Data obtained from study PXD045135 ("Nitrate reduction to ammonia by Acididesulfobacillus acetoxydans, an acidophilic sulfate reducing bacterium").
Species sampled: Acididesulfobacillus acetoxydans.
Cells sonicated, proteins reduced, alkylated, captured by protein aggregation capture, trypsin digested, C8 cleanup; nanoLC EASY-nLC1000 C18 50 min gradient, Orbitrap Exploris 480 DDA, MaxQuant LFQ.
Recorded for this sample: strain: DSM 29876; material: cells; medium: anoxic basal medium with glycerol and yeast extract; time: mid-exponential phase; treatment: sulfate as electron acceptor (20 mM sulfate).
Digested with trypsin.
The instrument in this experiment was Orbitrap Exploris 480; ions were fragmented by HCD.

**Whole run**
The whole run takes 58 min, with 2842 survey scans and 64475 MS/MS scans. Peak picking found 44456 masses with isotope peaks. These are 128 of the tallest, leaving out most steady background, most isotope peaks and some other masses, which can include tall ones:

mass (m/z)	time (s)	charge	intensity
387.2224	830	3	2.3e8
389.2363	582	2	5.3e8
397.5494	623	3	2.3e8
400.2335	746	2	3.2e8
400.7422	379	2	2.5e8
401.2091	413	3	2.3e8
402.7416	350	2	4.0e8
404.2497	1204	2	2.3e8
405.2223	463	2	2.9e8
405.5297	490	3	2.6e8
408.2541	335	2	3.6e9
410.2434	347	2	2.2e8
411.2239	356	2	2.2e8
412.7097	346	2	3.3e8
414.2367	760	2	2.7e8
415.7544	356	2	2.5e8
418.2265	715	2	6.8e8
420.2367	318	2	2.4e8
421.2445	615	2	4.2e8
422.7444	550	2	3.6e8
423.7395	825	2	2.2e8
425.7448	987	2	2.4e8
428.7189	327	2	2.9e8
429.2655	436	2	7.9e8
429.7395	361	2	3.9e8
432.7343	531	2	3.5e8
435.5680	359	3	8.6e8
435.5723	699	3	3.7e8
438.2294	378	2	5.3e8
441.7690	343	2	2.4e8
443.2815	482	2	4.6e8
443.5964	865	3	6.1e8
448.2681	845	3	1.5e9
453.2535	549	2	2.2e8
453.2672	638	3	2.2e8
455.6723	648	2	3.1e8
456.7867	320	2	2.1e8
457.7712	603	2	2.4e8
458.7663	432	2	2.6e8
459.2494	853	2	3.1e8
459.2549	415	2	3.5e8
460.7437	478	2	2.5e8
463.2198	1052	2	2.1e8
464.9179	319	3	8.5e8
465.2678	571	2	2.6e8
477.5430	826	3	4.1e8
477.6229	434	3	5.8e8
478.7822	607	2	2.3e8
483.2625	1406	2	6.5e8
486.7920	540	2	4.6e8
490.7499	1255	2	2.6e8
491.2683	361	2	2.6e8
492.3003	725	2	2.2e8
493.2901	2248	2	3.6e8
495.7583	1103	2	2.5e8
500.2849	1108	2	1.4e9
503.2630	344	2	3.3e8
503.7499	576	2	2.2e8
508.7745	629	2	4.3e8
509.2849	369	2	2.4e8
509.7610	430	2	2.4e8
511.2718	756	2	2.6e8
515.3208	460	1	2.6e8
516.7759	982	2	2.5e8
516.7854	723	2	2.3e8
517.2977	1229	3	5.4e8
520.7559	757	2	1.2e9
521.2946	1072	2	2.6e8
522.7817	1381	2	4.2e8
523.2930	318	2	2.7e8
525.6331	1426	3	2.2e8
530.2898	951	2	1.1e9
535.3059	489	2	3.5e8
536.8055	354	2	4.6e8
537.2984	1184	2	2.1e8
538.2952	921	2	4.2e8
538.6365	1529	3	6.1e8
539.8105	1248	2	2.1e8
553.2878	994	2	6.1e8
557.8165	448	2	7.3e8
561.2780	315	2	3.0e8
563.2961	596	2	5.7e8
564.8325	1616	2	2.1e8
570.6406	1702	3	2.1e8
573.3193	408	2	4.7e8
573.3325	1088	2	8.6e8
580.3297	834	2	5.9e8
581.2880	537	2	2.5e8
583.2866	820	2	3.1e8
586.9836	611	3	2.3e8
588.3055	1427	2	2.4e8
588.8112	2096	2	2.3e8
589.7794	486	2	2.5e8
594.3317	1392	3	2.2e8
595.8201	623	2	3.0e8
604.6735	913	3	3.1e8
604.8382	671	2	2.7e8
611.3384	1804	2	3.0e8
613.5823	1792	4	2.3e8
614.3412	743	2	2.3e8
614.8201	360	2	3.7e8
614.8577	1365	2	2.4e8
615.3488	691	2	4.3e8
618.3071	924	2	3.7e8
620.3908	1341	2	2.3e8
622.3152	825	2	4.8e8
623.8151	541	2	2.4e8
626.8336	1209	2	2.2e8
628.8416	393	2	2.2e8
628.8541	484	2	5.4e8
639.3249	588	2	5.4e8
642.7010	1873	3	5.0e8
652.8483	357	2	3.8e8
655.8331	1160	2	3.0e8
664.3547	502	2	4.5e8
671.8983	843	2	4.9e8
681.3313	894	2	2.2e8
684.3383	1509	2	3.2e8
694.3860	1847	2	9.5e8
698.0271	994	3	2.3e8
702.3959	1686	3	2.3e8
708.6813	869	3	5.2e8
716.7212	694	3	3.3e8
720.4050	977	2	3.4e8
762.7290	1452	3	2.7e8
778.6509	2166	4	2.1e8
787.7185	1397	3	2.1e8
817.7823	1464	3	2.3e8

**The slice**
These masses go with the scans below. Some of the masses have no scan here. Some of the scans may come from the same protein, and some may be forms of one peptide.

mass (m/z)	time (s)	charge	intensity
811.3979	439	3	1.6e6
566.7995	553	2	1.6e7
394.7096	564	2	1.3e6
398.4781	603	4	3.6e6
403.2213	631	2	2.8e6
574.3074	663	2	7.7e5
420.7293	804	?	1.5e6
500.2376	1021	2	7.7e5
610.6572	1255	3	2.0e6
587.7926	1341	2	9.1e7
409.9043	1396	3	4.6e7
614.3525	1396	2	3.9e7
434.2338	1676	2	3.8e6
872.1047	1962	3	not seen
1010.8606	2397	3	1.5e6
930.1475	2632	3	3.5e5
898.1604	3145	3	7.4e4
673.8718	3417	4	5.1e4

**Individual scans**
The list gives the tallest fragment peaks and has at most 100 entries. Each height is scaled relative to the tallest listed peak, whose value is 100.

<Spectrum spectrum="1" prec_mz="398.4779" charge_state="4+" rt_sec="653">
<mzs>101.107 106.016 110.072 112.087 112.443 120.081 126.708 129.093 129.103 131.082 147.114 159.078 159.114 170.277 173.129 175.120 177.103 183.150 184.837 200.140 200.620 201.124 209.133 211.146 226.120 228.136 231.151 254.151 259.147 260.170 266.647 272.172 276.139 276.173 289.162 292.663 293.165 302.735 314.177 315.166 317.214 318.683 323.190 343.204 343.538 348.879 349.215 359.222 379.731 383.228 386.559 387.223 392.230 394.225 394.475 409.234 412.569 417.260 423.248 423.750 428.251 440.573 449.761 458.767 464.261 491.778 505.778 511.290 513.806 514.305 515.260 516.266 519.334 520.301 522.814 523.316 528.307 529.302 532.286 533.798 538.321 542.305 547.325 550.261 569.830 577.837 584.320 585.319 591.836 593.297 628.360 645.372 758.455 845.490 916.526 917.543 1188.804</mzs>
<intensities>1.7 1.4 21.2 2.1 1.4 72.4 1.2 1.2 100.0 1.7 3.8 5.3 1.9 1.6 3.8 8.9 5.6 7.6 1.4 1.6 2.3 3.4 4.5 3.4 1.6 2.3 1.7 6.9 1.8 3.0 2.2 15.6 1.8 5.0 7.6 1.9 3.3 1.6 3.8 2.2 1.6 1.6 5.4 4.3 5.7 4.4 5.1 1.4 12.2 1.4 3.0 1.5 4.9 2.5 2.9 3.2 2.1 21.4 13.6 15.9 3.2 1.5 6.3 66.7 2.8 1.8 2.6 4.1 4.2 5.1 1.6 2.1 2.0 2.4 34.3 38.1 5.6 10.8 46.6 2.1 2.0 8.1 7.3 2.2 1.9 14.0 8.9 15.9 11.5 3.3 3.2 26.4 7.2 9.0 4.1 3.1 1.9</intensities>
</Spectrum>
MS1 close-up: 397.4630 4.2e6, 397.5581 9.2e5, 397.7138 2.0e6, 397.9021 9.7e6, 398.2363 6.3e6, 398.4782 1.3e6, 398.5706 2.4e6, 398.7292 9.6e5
Candidates:
  ENRFKASLLDKNR	99%
Protein: Methylenetetrahydrofolate reductase (DEACI_0514, A0A8S0X389)
Fragment annotation: 101.11 [imm(K)]; 112.09 [imm(R-NH3)]; 120.08 [imm(F)]; 131.08 [int(AS-CO)]; 159.08 [int(AS)]; 173.13 [int(SL-CO)]; 175.12 [y1+]; 200.14 [int(KA)]; 200.62 [y3-NH3++]; 201.12 [int(SL)]; 209.13 [y3++]; 266.65 [y4++]; 276.17 [int(FK)]; 289.16 [y2+]; 323.19 [y5++]; 348.88 [y9+++]; 349.22 [y9+++ isotope]; 379.73 [y6++]; 417.26 [y3+]; 423.25 [y7++]; 449.76 [y8-H2O++]; 458.77 [y8++]; 513.81 [y9-H2O++]; 514.31 [y9-NH3++]; 515.26 [y4-NH3+]; 522.81 [y9++]; 523.32 [y9++ isotope]; 532.29 [y4+]; 645.37 [y5+]; 758.46 [y6+]; 845.49 [y7+]; 916.53 [y8+]

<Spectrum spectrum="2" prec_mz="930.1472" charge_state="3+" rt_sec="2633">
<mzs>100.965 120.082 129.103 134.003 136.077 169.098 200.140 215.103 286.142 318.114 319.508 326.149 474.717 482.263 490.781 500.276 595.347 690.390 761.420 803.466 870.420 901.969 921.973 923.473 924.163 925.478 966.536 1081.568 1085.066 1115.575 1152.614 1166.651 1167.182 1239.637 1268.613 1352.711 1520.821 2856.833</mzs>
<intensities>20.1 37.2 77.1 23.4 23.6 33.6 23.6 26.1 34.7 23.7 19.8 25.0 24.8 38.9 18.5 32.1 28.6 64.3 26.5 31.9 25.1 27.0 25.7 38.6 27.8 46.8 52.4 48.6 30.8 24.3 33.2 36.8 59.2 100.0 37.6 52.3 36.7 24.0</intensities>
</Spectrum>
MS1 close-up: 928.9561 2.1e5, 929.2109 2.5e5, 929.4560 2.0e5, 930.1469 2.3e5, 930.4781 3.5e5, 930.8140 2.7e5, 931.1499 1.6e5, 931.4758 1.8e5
Candidates:
  VDALTITDNPGGNPAISADYLGMEILK	90%
Protein: Methylenetetrahydrofolate reductase (DEACI_0514, A0A8S0X389)
Fragment annotation: 129.10 [y1-H2O+]; 136.08 [imm(Y)]; 169.10 [int(PA)]; 215.10 [b2+]; 286.14 [b3+]; 318.11 [int(GME)]; 326.15 [int(NPGG)]; 482.26 [b5-H2O+]; 500.28 [b5+]; 595.35 [b6-H2O+]; 690.39 [y6+]; 803.47 [y7+]; 923.47 [y18++]; 925.48 [b9-H2O+]; 966.54 [y8+]; 1081.57 [y9+]; 1152.61 [y10+]; 1239.64 [y11+]; 1268.61 [b13+]; 1352.71 [y12+]; 1520.82 [y14+]

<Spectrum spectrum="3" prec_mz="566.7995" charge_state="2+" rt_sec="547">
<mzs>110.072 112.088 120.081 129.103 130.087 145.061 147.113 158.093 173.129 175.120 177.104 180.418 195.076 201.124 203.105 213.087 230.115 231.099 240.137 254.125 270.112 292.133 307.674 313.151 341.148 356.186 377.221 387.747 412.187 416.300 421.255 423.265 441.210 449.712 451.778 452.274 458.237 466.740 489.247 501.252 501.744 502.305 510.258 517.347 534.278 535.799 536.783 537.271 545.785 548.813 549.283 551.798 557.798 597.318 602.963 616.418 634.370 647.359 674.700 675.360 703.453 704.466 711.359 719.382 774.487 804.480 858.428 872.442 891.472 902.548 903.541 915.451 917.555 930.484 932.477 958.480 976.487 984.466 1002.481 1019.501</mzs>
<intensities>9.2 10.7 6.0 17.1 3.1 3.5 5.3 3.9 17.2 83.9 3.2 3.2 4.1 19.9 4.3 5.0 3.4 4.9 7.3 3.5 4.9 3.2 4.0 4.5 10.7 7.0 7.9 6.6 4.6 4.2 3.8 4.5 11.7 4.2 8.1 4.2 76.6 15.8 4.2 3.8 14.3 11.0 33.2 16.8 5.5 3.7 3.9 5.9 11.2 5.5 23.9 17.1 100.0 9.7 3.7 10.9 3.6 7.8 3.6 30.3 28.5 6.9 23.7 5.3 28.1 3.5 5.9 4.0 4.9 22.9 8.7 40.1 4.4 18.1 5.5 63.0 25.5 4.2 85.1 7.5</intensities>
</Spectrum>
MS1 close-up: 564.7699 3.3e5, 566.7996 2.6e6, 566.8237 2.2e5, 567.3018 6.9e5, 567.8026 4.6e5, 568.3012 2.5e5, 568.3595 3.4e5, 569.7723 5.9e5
Candidates:
  ISGFNRPGER	95%
Protein: RsbT co-antagonist protein RsbRD, N-terminal domain (DEACI_0671, A0A8S0WED7)
Fragment annotation: 112.09 [imm(R-NH3)]; 120.08 [imm(F)]; 145.06 [int(SG)]; 158.09 [y1-NH3+]; 173.13 [a2+]; 175.12 [y1+]; 201.12 [b2+]; 240.14 [b3-H2O+]; 307.67 [y5++]; 356.19 [y6-NH3++]; 441.21 [y4-NH3+]; 458.24 [y4+]; 466.74 [y8++]; 501.25 [b5-H2O+]; 501.74 [y9-NH3++]; 510.26 [y9++]; 557.80 [parent-H2O++]; 597.32 [y5-NH3+]; 675.36 [b6+]; 711.36 [y6-NH3+]; 858.43 [y7-NH3+]; 915.45 [y8-NH3+]; 930.48 [a9+]; 932.48 [y8+]; 958.48 [b9+]; 1002.48 [y9-NH3+]; 1019.50 [y9+]
Looks chimeric with: ETGAASVTLKR, 2+, precursor 566.82. Ions: 231.10 [b2+]; 416.30 [y3+]; 517.35 [y4+]; 616.42 [y5+]; 703.45 [y6+]; 774.49 [y7+]; 902.55 [y9+]

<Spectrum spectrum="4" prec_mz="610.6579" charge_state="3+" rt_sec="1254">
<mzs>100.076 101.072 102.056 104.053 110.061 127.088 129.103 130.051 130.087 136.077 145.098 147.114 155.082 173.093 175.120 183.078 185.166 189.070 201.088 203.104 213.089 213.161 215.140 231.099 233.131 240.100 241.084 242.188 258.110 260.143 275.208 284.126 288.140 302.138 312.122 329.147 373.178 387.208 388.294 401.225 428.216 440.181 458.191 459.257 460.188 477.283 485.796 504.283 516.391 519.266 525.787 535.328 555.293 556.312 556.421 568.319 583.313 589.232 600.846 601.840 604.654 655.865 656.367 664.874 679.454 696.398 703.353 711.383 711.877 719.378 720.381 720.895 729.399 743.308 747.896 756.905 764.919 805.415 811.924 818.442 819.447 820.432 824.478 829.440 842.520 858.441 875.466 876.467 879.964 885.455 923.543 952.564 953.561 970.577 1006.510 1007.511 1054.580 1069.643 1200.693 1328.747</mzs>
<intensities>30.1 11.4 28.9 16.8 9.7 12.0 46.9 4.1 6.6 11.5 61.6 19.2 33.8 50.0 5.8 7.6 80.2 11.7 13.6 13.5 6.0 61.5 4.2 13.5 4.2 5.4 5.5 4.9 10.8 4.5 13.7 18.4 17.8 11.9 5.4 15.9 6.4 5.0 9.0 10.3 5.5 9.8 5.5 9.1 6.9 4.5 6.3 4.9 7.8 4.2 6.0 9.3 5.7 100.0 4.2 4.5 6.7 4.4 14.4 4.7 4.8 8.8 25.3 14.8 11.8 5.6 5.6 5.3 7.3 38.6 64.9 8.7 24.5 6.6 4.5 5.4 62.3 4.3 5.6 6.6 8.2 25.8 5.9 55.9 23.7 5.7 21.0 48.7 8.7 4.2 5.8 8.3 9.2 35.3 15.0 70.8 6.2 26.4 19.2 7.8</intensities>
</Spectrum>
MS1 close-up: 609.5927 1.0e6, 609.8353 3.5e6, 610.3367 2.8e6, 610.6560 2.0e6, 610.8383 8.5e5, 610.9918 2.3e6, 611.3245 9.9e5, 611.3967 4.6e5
Candidates:
  ATEAEQMVQYYKLKK	99%
Protein: Methylenetetrahydrofolate reductase (DEACI_0514, A0A8S0X389)
Fragment annotation: 101.07 [imm(Q)]; 102.06 [imm(E)]; 104.05 [imm(M)]; 129.10 [y1-H2O+]; 130.09 [y1-NH3+]; 136.08 [imm(Y)]; 145.10 [a2+]; 147.11 [y1+]; 155.08 [b2-H2O+]; 173.09 [b2+]; 183.08 [int(EA-H2O)]; 201.09 [int(EA)]; 203.10 [int(TE-CO)]; 213.09 [int(TE-H2O)]; 231.10 [int(TE)]; 240.10 [int(EQ-H2O)]; 242.19 [int(KL)]; 258.11 [int(EQ)]; 275.21 [y2+]; 284.13 [b3-H2O+]; 302.14 [b3+]; 329.15 [int(AEQ)]; 373.18 [b4+]; 388.29 [y3+]; 458.19 [int(EAEQ)]; 460.19 [int(AEQM)]; 477.28 [y7-NH3++]; 485.80 [y7++]; 516.39 [y4+]; 535.33 [y8++]; 568.32 [int(YYKL)]; 600.85 [y9++]; 604.65 [parent-H2O+++]; 656.37 [y10-NH3++]; 664.87 [y10++]; 679.45 [y5+]; 720.90 [y11-NH3++]; 729.40 [y11++]; 743.31 [b7-H2O+]; 764.92 [y12++]; 820.43 [y13-H2O++]; 829.44 [y13++]; 842.52 [y6+]; 879.96 [y14++]; 953.56 [y7-NH3+]; 970.58 [y7+]; 1069.64 [y8+]; 1200.69 [y9+]; 1328.75 [y10+]
Looks chimeric with: VIMGVYPPSAGK, 2+, precursor 609.84. Ions: 213.16 [b2+]; 401.23 [b4+]; 459.26 [y5+]; 556.31 [y6+]; 719.38 [y7+]; 818.44 [y8+]; 875.47 [y9+]; 1006.51 [y10+]

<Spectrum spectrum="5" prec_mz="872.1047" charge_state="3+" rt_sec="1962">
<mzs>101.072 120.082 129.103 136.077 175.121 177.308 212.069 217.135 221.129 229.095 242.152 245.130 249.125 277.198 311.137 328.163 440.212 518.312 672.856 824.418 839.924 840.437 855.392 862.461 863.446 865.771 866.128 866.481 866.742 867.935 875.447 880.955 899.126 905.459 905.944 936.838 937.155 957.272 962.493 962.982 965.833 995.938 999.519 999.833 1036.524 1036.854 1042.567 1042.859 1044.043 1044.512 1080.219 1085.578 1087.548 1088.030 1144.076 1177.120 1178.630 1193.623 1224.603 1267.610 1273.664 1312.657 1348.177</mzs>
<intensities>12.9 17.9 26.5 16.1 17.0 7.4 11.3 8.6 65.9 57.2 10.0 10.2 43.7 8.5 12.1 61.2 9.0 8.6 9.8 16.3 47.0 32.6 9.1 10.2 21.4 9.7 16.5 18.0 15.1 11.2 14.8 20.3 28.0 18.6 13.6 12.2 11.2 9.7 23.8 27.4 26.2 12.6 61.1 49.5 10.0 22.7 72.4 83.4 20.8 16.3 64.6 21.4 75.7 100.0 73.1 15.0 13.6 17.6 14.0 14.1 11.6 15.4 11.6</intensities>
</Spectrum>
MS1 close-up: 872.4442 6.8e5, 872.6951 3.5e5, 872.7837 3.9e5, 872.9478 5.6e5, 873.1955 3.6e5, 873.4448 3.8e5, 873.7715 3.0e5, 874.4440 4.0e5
Candidates:
  NNVISYYLSSEAGEADNLRWGKK	90%
Protein: Ketoisovalerate oxidoreductase subunit VorB (DEACI_0621, A0A8S0Y1U5)
Fragment annotation: 129.10 [y1-H2O+]; 136.08 [imm(Y)]; 212.07 [b2-NH3+]; 229.10 [b2+]; 311.14 [b3-NH3+]; 328.16 [b3+]; 518.31 [y4+]; 672.86 [y12++]; 824.42 [y15++]; 880.96 [y16++]; 962.49 [y17++]; 999.52 [y8-NH3+]; 1036.52 [b9-H2O+]; 1087.55 [y19++]; 1144.08 [y20++]; 1193.62 [y21++]; 1273.66 [y11+]

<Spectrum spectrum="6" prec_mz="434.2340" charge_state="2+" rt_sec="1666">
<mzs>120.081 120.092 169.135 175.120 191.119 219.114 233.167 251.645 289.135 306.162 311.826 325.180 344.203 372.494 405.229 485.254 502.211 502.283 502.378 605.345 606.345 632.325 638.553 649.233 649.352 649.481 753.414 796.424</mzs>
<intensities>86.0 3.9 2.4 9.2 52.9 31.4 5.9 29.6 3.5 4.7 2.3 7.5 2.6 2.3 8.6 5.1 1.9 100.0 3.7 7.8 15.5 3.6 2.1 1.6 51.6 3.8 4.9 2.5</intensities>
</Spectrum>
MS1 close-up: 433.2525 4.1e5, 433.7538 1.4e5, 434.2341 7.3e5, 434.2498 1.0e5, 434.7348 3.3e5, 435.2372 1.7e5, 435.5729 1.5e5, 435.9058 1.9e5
Candidates:
  AFFPVMR	99%
Protein: Methylenetetrahydrofolate reductase (DEACI_0514, A0A8S0X389)
Fragment annotation: 120.08 [imm(F)]; 175.12 [y1+]; 191.12 [a2+]; 219.11 [b2+]; 251.65 [y4++]; 289.14 [y2-NH3+]; 306.16 [y2+]; 325.18 [y5++]; 405.23 [y3+]; 485.25 [y4-NH3+]; 502.28 [y4+]; 632.33 [y5-NH3+]; 649.35 [y5+]; 796.42 [y6+]

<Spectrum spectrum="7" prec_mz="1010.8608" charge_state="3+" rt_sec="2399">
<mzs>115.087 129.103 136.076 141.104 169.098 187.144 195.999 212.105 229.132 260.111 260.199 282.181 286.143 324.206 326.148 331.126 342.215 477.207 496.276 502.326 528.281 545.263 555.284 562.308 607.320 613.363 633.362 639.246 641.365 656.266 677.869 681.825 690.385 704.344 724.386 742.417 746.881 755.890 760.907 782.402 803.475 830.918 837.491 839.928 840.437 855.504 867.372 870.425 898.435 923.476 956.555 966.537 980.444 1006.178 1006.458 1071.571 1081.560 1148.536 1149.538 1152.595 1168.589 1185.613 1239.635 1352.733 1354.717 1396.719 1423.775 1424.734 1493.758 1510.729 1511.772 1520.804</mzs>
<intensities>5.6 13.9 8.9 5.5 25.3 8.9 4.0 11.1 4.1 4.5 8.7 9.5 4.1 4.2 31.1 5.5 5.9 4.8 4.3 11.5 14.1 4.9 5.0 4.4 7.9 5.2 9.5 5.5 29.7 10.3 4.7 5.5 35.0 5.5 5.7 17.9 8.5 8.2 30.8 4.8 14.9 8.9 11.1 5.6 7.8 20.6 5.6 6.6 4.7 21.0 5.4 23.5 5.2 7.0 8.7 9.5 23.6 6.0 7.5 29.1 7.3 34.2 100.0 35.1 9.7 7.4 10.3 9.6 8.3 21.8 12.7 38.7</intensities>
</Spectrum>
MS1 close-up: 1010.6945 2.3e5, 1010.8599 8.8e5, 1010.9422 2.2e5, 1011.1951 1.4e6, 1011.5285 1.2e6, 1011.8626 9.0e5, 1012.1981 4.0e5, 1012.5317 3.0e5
Compared with scan 2, this peptide measures about 242.14 Da heavier. The peaks in common include that scan's y7+, y8+, y9+, y10+, y11+, y12+, y14+ and y18++. Shifted by that mass: scan 2's b3+ to 528.28 (b6+ here), b5+ to 742.42 (b8+ here), b13+ to 1510.73 (b16+ here).
Candidates:
  GGKVDALTITDNPGGNPAISADYLGMEILK	99%
Protein: Methylenetetrahydrofolate reductase (DEACI_0514, A0A8S0X389)
Fragment annotation: 129.10 [y1-H2O+]; 136.08 [imm(Y)]; 141.10 [int(PA-CO)]; 169.10 [int(PA)]; 187.14 [y3++]; 212.11 [int(NP)]; 260.20 [y2+]; 282.18 [int(PAI)]; 286.14 [int(VDA)]; 324.21 [b4-H2O+]; 326.15 [int(NPGG)]; 331.13 [int(TDN)]; 342.22 [b4+]; 502.33 [y4+]; 528.28 [b6+]; 555.28 [int(PAISAD)]; 633.36 [y5+]; 641.37 [b7+]; 690.39 [y6+]; 724.39 [b8-H2O+]; 742.42 [b8+]; 746.88 [b16-H2O++]; 755.89 [b16++]; 760.91 [y14++]; 803.48 [y7+]; 830.92 [b18-H2O++]; 837.49 [b9-H2O+]; 839.93 [b18++]; 840.44 [b18++ isotope]; 855.50 [b9+]; 923.48 [y18++]; 956.56 [b10+]; 966.54 [y8+]; 1071.57 [b11+]; 1081.56 [y9+]; 1152.60 [y10+]; 1168.59 [b12-NH3+]; 1185.61 [b12+]; 1239.64 [y11+]; 1352.73 [y12+]; 1396.72 [b15+]; 1423.78 [y13+]; 1510.73 [b16+]; 1520.80 [y14+]

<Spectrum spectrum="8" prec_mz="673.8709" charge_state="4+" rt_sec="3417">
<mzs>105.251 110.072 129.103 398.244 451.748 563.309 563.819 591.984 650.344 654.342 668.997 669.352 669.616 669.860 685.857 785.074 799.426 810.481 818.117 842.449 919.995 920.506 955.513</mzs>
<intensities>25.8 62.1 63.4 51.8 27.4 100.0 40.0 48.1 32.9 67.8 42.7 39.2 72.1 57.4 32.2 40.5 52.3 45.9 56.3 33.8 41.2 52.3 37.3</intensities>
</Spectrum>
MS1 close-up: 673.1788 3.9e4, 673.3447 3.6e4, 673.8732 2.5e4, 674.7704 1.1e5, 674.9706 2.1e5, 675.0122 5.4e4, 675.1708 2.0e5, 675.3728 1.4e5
Candidates:
  QALAEGVSPQAIINDGLIAGMNVVGVR	60%
Protein: Cobalamin (Vitamin B12)-binding domain protein (DEACI_2060, A0A8S0WNL6), if the peptide is right
Fragment annotation: 451.75 [y9++]; 669.35 [b7+]; 669.62 [parent-NH3++++]; 920.51 [y18++]

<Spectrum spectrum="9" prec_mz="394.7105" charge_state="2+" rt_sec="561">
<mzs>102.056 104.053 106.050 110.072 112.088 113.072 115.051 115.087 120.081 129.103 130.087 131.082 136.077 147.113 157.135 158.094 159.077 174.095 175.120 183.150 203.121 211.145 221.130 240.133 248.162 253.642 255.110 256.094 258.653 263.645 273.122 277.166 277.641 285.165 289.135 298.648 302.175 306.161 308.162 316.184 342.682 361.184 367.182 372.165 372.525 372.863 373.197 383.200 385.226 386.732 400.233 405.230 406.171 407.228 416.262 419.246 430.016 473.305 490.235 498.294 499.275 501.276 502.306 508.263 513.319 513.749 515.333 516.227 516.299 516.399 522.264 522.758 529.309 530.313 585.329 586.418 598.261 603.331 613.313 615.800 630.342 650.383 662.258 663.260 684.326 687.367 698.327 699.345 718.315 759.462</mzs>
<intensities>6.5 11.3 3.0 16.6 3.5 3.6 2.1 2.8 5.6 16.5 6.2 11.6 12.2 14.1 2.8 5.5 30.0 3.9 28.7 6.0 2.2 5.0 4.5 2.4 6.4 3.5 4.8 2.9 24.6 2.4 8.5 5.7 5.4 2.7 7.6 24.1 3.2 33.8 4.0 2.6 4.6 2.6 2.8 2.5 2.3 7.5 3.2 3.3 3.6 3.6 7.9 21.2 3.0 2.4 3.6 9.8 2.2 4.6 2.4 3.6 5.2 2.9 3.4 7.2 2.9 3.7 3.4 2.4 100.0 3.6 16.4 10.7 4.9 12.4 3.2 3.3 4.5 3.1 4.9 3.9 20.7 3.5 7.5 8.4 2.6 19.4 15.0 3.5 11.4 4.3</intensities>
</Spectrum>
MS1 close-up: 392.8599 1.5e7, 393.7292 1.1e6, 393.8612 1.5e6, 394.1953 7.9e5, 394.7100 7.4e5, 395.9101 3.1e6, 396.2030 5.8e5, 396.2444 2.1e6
Candidates:
  TGNPIMR	99%
Protein: Alpha-glucosidase 2 (DEACI_0580, A0A8S0W849)
Fragment annotation: 104.05 [imm(M)]; 112.09 [imm(R-NH3)]; 131.08 [a2+]; 158.09 [y1-NH3+]; 159.08 [b2+]; 175.12 [y1+]; 183.15 [int(PI-CO)]; 211.15 [int(PI)]; 255.11 [b3-H2O+]; 256.09 [b3-NH3+]; 258.65 [y4++]; 273.12 [b3+]; 289.14 [y2-NH3+]; 306.16 [y2+]; 419.25 [y3+]; 499.28 [y4-NH3+]; 516.30 [y4+]; 613.31 [y5-NH3+]; 630.34 [y5+]; 687.37 [y6+]

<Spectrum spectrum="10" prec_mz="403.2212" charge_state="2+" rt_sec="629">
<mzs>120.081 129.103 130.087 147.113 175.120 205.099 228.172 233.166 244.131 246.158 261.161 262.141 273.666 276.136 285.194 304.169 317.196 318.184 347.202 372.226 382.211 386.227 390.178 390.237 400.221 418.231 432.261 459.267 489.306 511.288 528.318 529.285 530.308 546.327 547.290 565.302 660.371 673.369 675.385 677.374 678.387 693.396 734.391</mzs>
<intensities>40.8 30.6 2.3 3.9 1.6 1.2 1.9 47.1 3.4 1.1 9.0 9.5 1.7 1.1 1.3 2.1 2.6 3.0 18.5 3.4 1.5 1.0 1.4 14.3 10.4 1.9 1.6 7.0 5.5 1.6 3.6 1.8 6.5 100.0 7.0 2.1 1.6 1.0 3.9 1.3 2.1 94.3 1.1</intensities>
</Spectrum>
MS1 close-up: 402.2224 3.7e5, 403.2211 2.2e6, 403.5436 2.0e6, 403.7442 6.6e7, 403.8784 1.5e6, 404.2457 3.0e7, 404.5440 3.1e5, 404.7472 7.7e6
Candidates:
  AGFAGVQR	90%
Protein: Alpha-glucosidase 2 (DEACI_0580, A0A8S0W849)
Fragment annotation: 120.08 [imm(F)]; 175.12 [y1+]; 276.14 [b3+]; 459.27 [y4+]; 530.31 [y5+]; 677.37 [y6+]; 734.39 [y7+]
Looks chimeric with: IFGVKDK, 2+, precursor 403.74. Ions: 147.11 [y1+]; 261.16 [b2+]; 262.14 [y2+]; 318.18 [b3+]; 390.24 [y3+]; 489.31 [y4+]; 546.33 [y5+]; 660.37 [b6+]; 693.40 [y6+]

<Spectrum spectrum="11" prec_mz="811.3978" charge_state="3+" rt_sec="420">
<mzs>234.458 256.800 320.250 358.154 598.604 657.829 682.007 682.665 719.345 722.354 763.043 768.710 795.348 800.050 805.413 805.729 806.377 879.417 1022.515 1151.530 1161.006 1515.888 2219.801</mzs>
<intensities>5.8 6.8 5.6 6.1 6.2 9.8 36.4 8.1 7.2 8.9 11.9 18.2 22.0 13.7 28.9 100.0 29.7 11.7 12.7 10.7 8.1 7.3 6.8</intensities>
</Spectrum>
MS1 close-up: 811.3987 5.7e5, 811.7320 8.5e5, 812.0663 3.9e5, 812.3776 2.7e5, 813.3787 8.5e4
Candidates:
  ISGFNRPGERAEENRKSDQNQ	90%
Protein: RsbT co-antagonist protein RsbRD, N-terminal domain (DEACI_0671, A0A8S0WED7)
Fragment annotation: 657.83 [b12++]; 719.35 [y6+]; 722.35 [b13++]; 805.73 [parent-NH3+++]; 879.42 [y15++]; 1022.52 [b18++]; 1151.53 [y20-NH3++]

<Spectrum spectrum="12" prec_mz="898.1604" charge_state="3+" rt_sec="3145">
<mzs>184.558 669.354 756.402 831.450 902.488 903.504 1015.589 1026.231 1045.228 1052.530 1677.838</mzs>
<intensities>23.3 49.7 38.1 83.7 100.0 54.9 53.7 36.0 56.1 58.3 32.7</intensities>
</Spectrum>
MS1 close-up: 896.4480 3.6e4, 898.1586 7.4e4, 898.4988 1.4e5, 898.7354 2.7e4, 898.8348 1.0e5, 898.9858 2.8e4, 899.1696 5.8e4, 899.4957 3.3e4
Candidates:
  QALAEGVSPQAIINDGLIAGMNVVGVR	60%
Protein: Cobalamin (Vitamin B12)-binding domain protein (DEACI_2060, A0A8S0WNL6), if the peptide is right
Fragment annotation: 669.35 [b7+]; 756.40 [b8+]; 831.45 [y8+]; 902.49 [y9+]; 1015.59 [y10+]; 1052.53 [b11+]

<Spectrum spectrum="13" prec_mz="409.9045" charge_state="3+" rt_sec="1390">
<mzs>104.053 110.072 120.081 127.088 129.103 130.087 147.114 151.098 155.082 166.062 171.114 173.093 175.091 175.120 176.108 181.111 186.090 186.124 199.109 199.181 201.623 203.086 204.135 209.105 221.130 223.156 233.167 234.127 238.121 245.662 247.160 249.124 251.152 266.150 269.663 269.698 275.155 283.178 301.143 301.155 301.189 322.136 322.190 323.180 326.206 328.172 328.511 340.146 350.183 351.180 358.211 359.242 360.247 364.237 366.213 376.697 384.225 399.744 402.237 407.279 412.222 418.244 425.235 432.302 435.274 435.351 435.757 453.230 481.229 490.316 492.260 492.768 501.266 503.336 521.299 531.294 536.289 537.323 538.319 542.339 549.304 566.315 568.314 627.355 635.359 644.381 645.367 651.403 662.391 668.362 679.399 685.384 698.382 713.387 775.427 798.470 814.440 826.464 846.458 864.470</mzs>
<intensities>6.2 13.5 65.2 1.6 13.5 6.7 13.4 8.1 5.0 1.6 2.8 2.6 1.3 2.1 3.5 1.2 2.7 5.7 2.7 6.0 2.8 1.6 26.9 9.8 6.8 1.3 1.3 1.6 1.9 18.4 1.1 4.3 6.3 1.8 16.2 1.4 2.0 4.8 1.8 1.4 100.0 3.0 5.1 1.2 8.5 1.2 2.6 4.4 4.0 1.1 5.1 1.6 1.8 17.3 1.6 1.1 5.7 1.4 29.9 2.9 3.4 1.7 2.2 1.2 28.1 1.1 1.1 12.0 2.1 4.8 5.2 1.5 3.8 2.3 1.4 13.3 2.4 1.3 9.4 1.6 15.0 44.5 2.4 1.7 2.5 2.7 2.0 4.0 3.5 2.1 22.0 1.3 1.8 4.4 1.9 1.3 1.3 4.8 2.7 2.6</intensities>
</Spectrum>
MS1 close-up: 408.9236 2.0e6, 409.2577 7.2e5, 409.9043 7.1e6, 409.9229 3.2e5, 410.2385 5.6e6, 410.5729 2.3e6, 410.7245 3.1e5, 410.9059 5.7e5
Candidates:
  LLHAMIFTPGK	99%
Protein: Methylenetetrahydrofolate reductase (DEACI_0514, A0A8S0X389)
Fragment annotation: 104.05 [imm(M)]; 110.07 [imm(H)]; 120.08 [imm(F)]; 127.09 [int(PG-CO)]; 129.10 [y1-H2O+]; 130.09 [y1-NH3+]; 147.11 [y1+]; 151.10 [y3++]; 155.08 [int(PG)]; 171.11 [int(TP-CO)]; 175.09 [int(AM-CO)]; 181.11 [int(HA-CO)]; 186.12 [y2-H2O+]; 199.11 [int(TP)]; 199.18 [a2+]; 201.62 [y4++]; 203.09 [int(AM)]; 204.14 [y2+]; 209.11 [int(HA)]; 221.13 [int(FT-CO)]; 223.16 [int(LH-CO)]; 249.12 [int(FT)]; 251.15 [int(LH)]; 266.15 [y5-H2O++]; 275.16 [y5++]; 283.18 [y3-H2O+]; 301.19 [y3+]; 322.19 [int(LHA)]; 340.15 [int(HAM)]; 364.24 [b3+]; 384.23 [y4-H2O+]; 402.24 [y4+]; 407.28 [a4+]; 435.27 [b4+]; 453.23 [int(LHAM)]; 492.26 [y9-H2O++]; 501.27 [y9++]; 531.29 [y5-H2O+]; 538.32 [a5+]; 549.30 [y5+]; 566.32 [b5+]; 644.38 [y6-H2O+]; 645.37 [y6-NH3+]; 651.40 [a6+]; 662.39 [y6+]; 679.40 [b6+]; 775.43 [y7-H2O+]; 798.47 [a7+]; 826.46 [b7+]; 846.46 [y8-H2O+]; 864.47 [y8+]

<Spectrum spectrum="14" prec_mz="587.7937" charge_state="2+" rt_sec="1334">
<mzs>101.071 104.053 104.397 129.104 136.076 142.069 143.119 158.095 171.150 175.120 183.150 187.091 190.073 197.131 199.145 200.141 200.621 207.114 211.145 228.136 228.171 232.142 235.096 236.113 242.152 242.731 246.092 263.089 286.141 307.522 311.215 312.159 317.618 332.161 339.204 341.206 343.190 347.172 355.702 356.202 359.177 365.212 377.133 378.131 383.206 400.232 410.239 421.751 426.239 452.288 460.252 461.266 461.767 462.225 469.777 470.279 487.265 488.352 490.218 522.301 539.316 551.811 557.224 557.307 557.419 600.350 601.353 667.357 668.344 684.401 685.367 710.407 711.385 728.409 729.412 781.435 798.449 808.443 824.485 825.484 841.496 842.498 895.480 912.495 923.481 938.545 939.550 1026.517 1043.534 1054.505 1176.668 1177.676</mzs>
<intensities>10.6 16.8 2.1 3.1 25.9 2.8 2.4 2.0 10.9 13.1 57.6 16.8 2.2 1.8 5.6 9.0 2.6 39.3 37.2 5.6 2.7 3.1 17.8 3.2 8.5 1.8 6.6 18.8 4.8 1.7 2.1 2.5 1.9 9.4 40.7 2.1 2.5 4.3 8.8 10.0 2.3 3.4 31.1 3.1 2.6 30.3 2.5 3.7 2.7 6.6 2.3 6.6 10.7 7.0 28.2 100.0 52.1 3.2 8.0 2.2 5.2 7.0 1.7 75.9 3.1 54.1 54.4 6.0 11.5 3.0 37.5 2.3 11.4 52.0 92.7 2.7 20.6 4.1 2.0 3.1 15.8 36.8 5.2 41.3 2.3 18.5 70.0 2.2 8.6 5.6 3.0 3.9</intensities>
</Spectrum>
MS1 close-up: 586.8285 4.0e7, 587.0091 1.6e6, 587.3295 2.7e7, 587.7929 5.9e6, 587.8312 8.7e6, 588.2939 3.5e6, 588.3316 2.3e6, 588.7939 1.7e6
Candidates:
  LPQAFLAGNDE	98%
Protein: Na+/Pi-cotransporter protein (DEACI_0312, A0A8S0Y1N0)
Fragment annotation: 101.07 [imm(Q)]; 183.15 [a2+]; 211.15 [b2+]; 242.15 [int(LAG)]; 263.09 [y2+]; 339.20 [b3+]; 347.17 [int(QAF)]; 377.13 [y3+]; 410.24 [b4+]; 557.31 [b5+]; 781.44 [b8-NH3+]; 798.45 [b8+]; 895.48 [b9-NH3+]; 912.50 [b9+]

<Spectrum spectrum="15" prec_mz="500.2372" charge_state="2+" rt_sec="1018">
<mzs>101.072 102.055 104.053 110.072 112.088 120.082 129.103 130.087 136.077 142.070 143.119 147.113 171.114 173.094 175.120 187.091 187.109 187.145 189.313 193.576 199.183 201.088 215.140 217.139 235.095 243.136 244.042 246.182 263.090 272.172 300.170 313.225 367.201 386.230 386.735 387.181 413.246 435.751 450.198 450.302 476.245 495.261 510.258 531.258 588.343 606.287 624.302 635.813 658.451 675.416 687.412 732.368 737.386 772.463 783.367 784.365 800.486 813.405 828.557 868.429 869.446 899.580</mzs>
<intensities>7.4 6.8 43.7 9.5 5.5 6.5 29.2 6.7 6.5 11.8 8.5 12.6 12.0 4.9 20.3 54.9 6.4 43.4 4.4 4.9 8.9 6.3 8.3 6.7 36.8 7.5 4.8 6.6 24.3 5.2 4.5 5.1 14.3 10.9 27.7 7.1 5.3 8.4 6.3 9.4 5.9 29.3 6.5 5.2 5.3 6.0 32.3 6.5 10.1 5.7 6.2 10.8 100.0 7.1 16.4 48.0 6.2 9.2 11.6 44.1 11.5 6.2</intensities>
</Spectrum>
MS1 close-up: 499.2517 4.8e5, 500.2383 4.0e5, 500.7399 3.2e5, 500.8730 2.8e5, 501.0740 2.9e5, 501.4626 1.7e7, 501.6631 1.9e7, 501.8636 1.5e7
Candidates:
  MMLEGAGYK	99%
Protein: Cobalamin (Vitamin B12)-binding domain protein (DEACI_2060, A0A8S0WNL6)
Fragment annotation: 102.06 [imm(E)]; 104.05 [imm(M)]; 129.10 [y1-H2O+]; 130.09 [y1-NH3+]; 136.08 [imm(Y)]; 147.11 [y1+]; 235.10 [a2+]; 263.09 [b2+]; 367.20 [y3+]; 495.26 [y5+]; 606.29 [y6-H2O+]; 624.30 [y6+]; 737.39 [y7+]; 868.43 [y8+]

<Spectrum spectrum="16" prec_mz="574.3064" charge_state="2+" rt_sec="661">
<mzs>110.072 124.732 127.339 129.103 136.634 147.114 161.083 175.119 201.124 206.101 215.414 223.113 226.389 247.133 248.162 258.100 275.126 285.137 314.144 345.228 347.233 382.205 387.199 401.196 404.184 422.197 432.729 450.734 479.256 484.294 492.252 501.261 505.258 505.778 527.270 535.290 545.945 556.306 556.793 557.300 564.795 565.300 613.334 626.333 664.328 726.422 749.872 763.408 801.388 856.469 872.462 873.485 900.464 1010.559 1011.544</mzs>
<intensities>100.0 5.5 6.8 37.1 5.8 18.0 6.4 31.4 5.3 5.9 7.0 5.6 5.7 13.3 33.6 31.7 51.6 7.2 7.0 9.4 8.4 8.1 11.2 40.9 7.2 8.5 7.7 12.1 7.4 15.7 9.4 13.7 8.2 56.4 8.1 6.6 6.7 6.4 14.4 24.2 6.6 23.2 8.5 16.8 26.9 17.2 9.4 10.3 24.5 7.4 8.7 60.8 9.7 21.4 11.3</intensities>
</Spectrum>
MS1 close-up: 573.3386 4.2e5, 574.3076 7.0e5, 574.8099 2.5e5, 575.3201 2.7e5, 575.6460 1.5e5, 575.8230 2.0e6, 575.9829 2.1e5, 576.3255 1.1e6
Candidates:
  HHFIEHVTK	99%
Protein: Methylenetetrahydrofolate reductase (DEACI_0514, A0A8S0X389)
Fragment annotation: 110.07 [imm(H)]; 129.10 [y1-H2O+]; 147.11 [y1+]; 201.12 [int(VT)]; 247.13 [a2+]; 248.16 [y2+]; 275.13 [b2+]; 285.14 [int(HF)]; 347.23 [y3+]; 401.20 [b6++]; 404.18 [b3-H2O+]; 422.20 [b3+]; 450.73 [b7++]; 484.29 [y4+]; 492.25 [b8-H2O++]; 501.26 [b8++]; 505.78 [y8++]; 527.27 [int(HFIE)]; 535.29 [b4+]; 565.30 [parent-H2O++]; 613.33 [y5+]; 664.33 [b5+]; 726.42 [y6+]; 801.39 [b6+]; 856.47 [y7-NH3+]; 872.46 [a7+]; 873.49 [y7+]; 900.46 [b7+]; 1010.56 [y8+]

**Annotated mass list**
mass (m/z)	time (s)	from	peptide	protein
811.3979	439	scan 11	ISGFNRPGERAEENRKSDQNQ	RsbT co-antagonist protein RsbRD, N-terminal domain (A0A8S0WED7)
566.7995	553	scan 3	ISGFNRPGER	RsbT co-antagonist protein RsbRD, N-terminal domain (A0A8S0WED7)
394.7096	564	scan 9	TGNPIMR	Alpha-glucosidase 2 (A0A8S0W849)
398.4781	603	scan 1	ENRFKASLLDKNR	Methylenetetrahydrofolate reductase (A0A8S0X389)
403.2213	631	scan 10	AGFAGVQR	Alpha-glucosidase 2 (A0A8S0W849)
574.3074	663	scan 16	HHFIEHVTK	Methylenetetrahydrofolate reductase (A0A8S0X389)
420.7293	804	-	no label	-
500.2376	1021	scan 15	MMLEGAGYK	Cobalamin (Vitamin B12)-binding domain protein (A0A8S0WNL6)
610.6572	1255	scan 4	ATEAEQMVQYYKLKK	Methylenetetrahydrofolate reductase (A0A8S0X389)
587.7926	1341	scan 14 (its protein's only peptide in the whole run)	LPQAFLAGNDE	Na+/Pi-cotransporter protein (A0A8S0Y1N0) (rests on one peptide)
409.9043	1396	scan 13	LLHAMIFTPGK	Methylenetetrahydrofolate reductase (A0A8S0X389)
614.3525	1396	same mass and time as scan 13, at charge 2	LLHAMIFTPGK	Methylenetetrahydrofolate reductase (A0A8S0X389)
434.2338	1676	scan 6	AFFPVMR	Methylenetetrahydrofolate reductase (A0A8S0X389)
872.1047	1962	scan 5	NNVISYYLSSEAGEADNLRWGKK	Ketoisovalerate oxidoreductase subunit VorB (A0A8S0Y1U5)
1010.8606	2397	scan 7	GGKVDALTITDNPGGNPAISADYLGMEILK	Methylenetetrahydrofolate reductase (A0A8S0X389)
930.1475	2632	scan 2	VDALTITDNPGGNPAISADYLGMEILK	Methylenetetrahydrofolate reductase (A0A8S0X389)
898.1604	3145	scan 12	QALAEGVSPQAIINDGLIAGMNVVGVR (uncertain)	Cobalamin (Vitamin B12)-binding domain protein (A0A8S0WNL6), if the peptide is right
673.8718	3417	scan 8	QALAEGVSPQAIINDGLIAGMNVVGVR (uncertain)	Cobalamin (Vitamin B12)-binding domain protein (A0A8S0WNL6), if the peptide is right

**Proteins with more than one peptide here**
- Scans 1, 2, 4, 6, 7, 13 and 16: 7 peptides of Methylenetetrahydrofolate reductase (DEACI_0514, A0A8S0X389). These scans cover residues 2-14, 45-74, 173-187, 367-384 and 395-403 of its 517 residues.
- Scans 3 and 11: 2 peptides of RsbT co-antagonist protein RsbRD, N-terminal domain (DEACI_0671, A0A8S0WED7). These scans cover residues 157-177 of its 177 residues.
- Scans 9 and 10: 2 peptides of Alpha-glucosidase 2 (DEACI_0580, A0A8S0W849). These scans cover residues 453-460 and 571-577 of its 778 residues.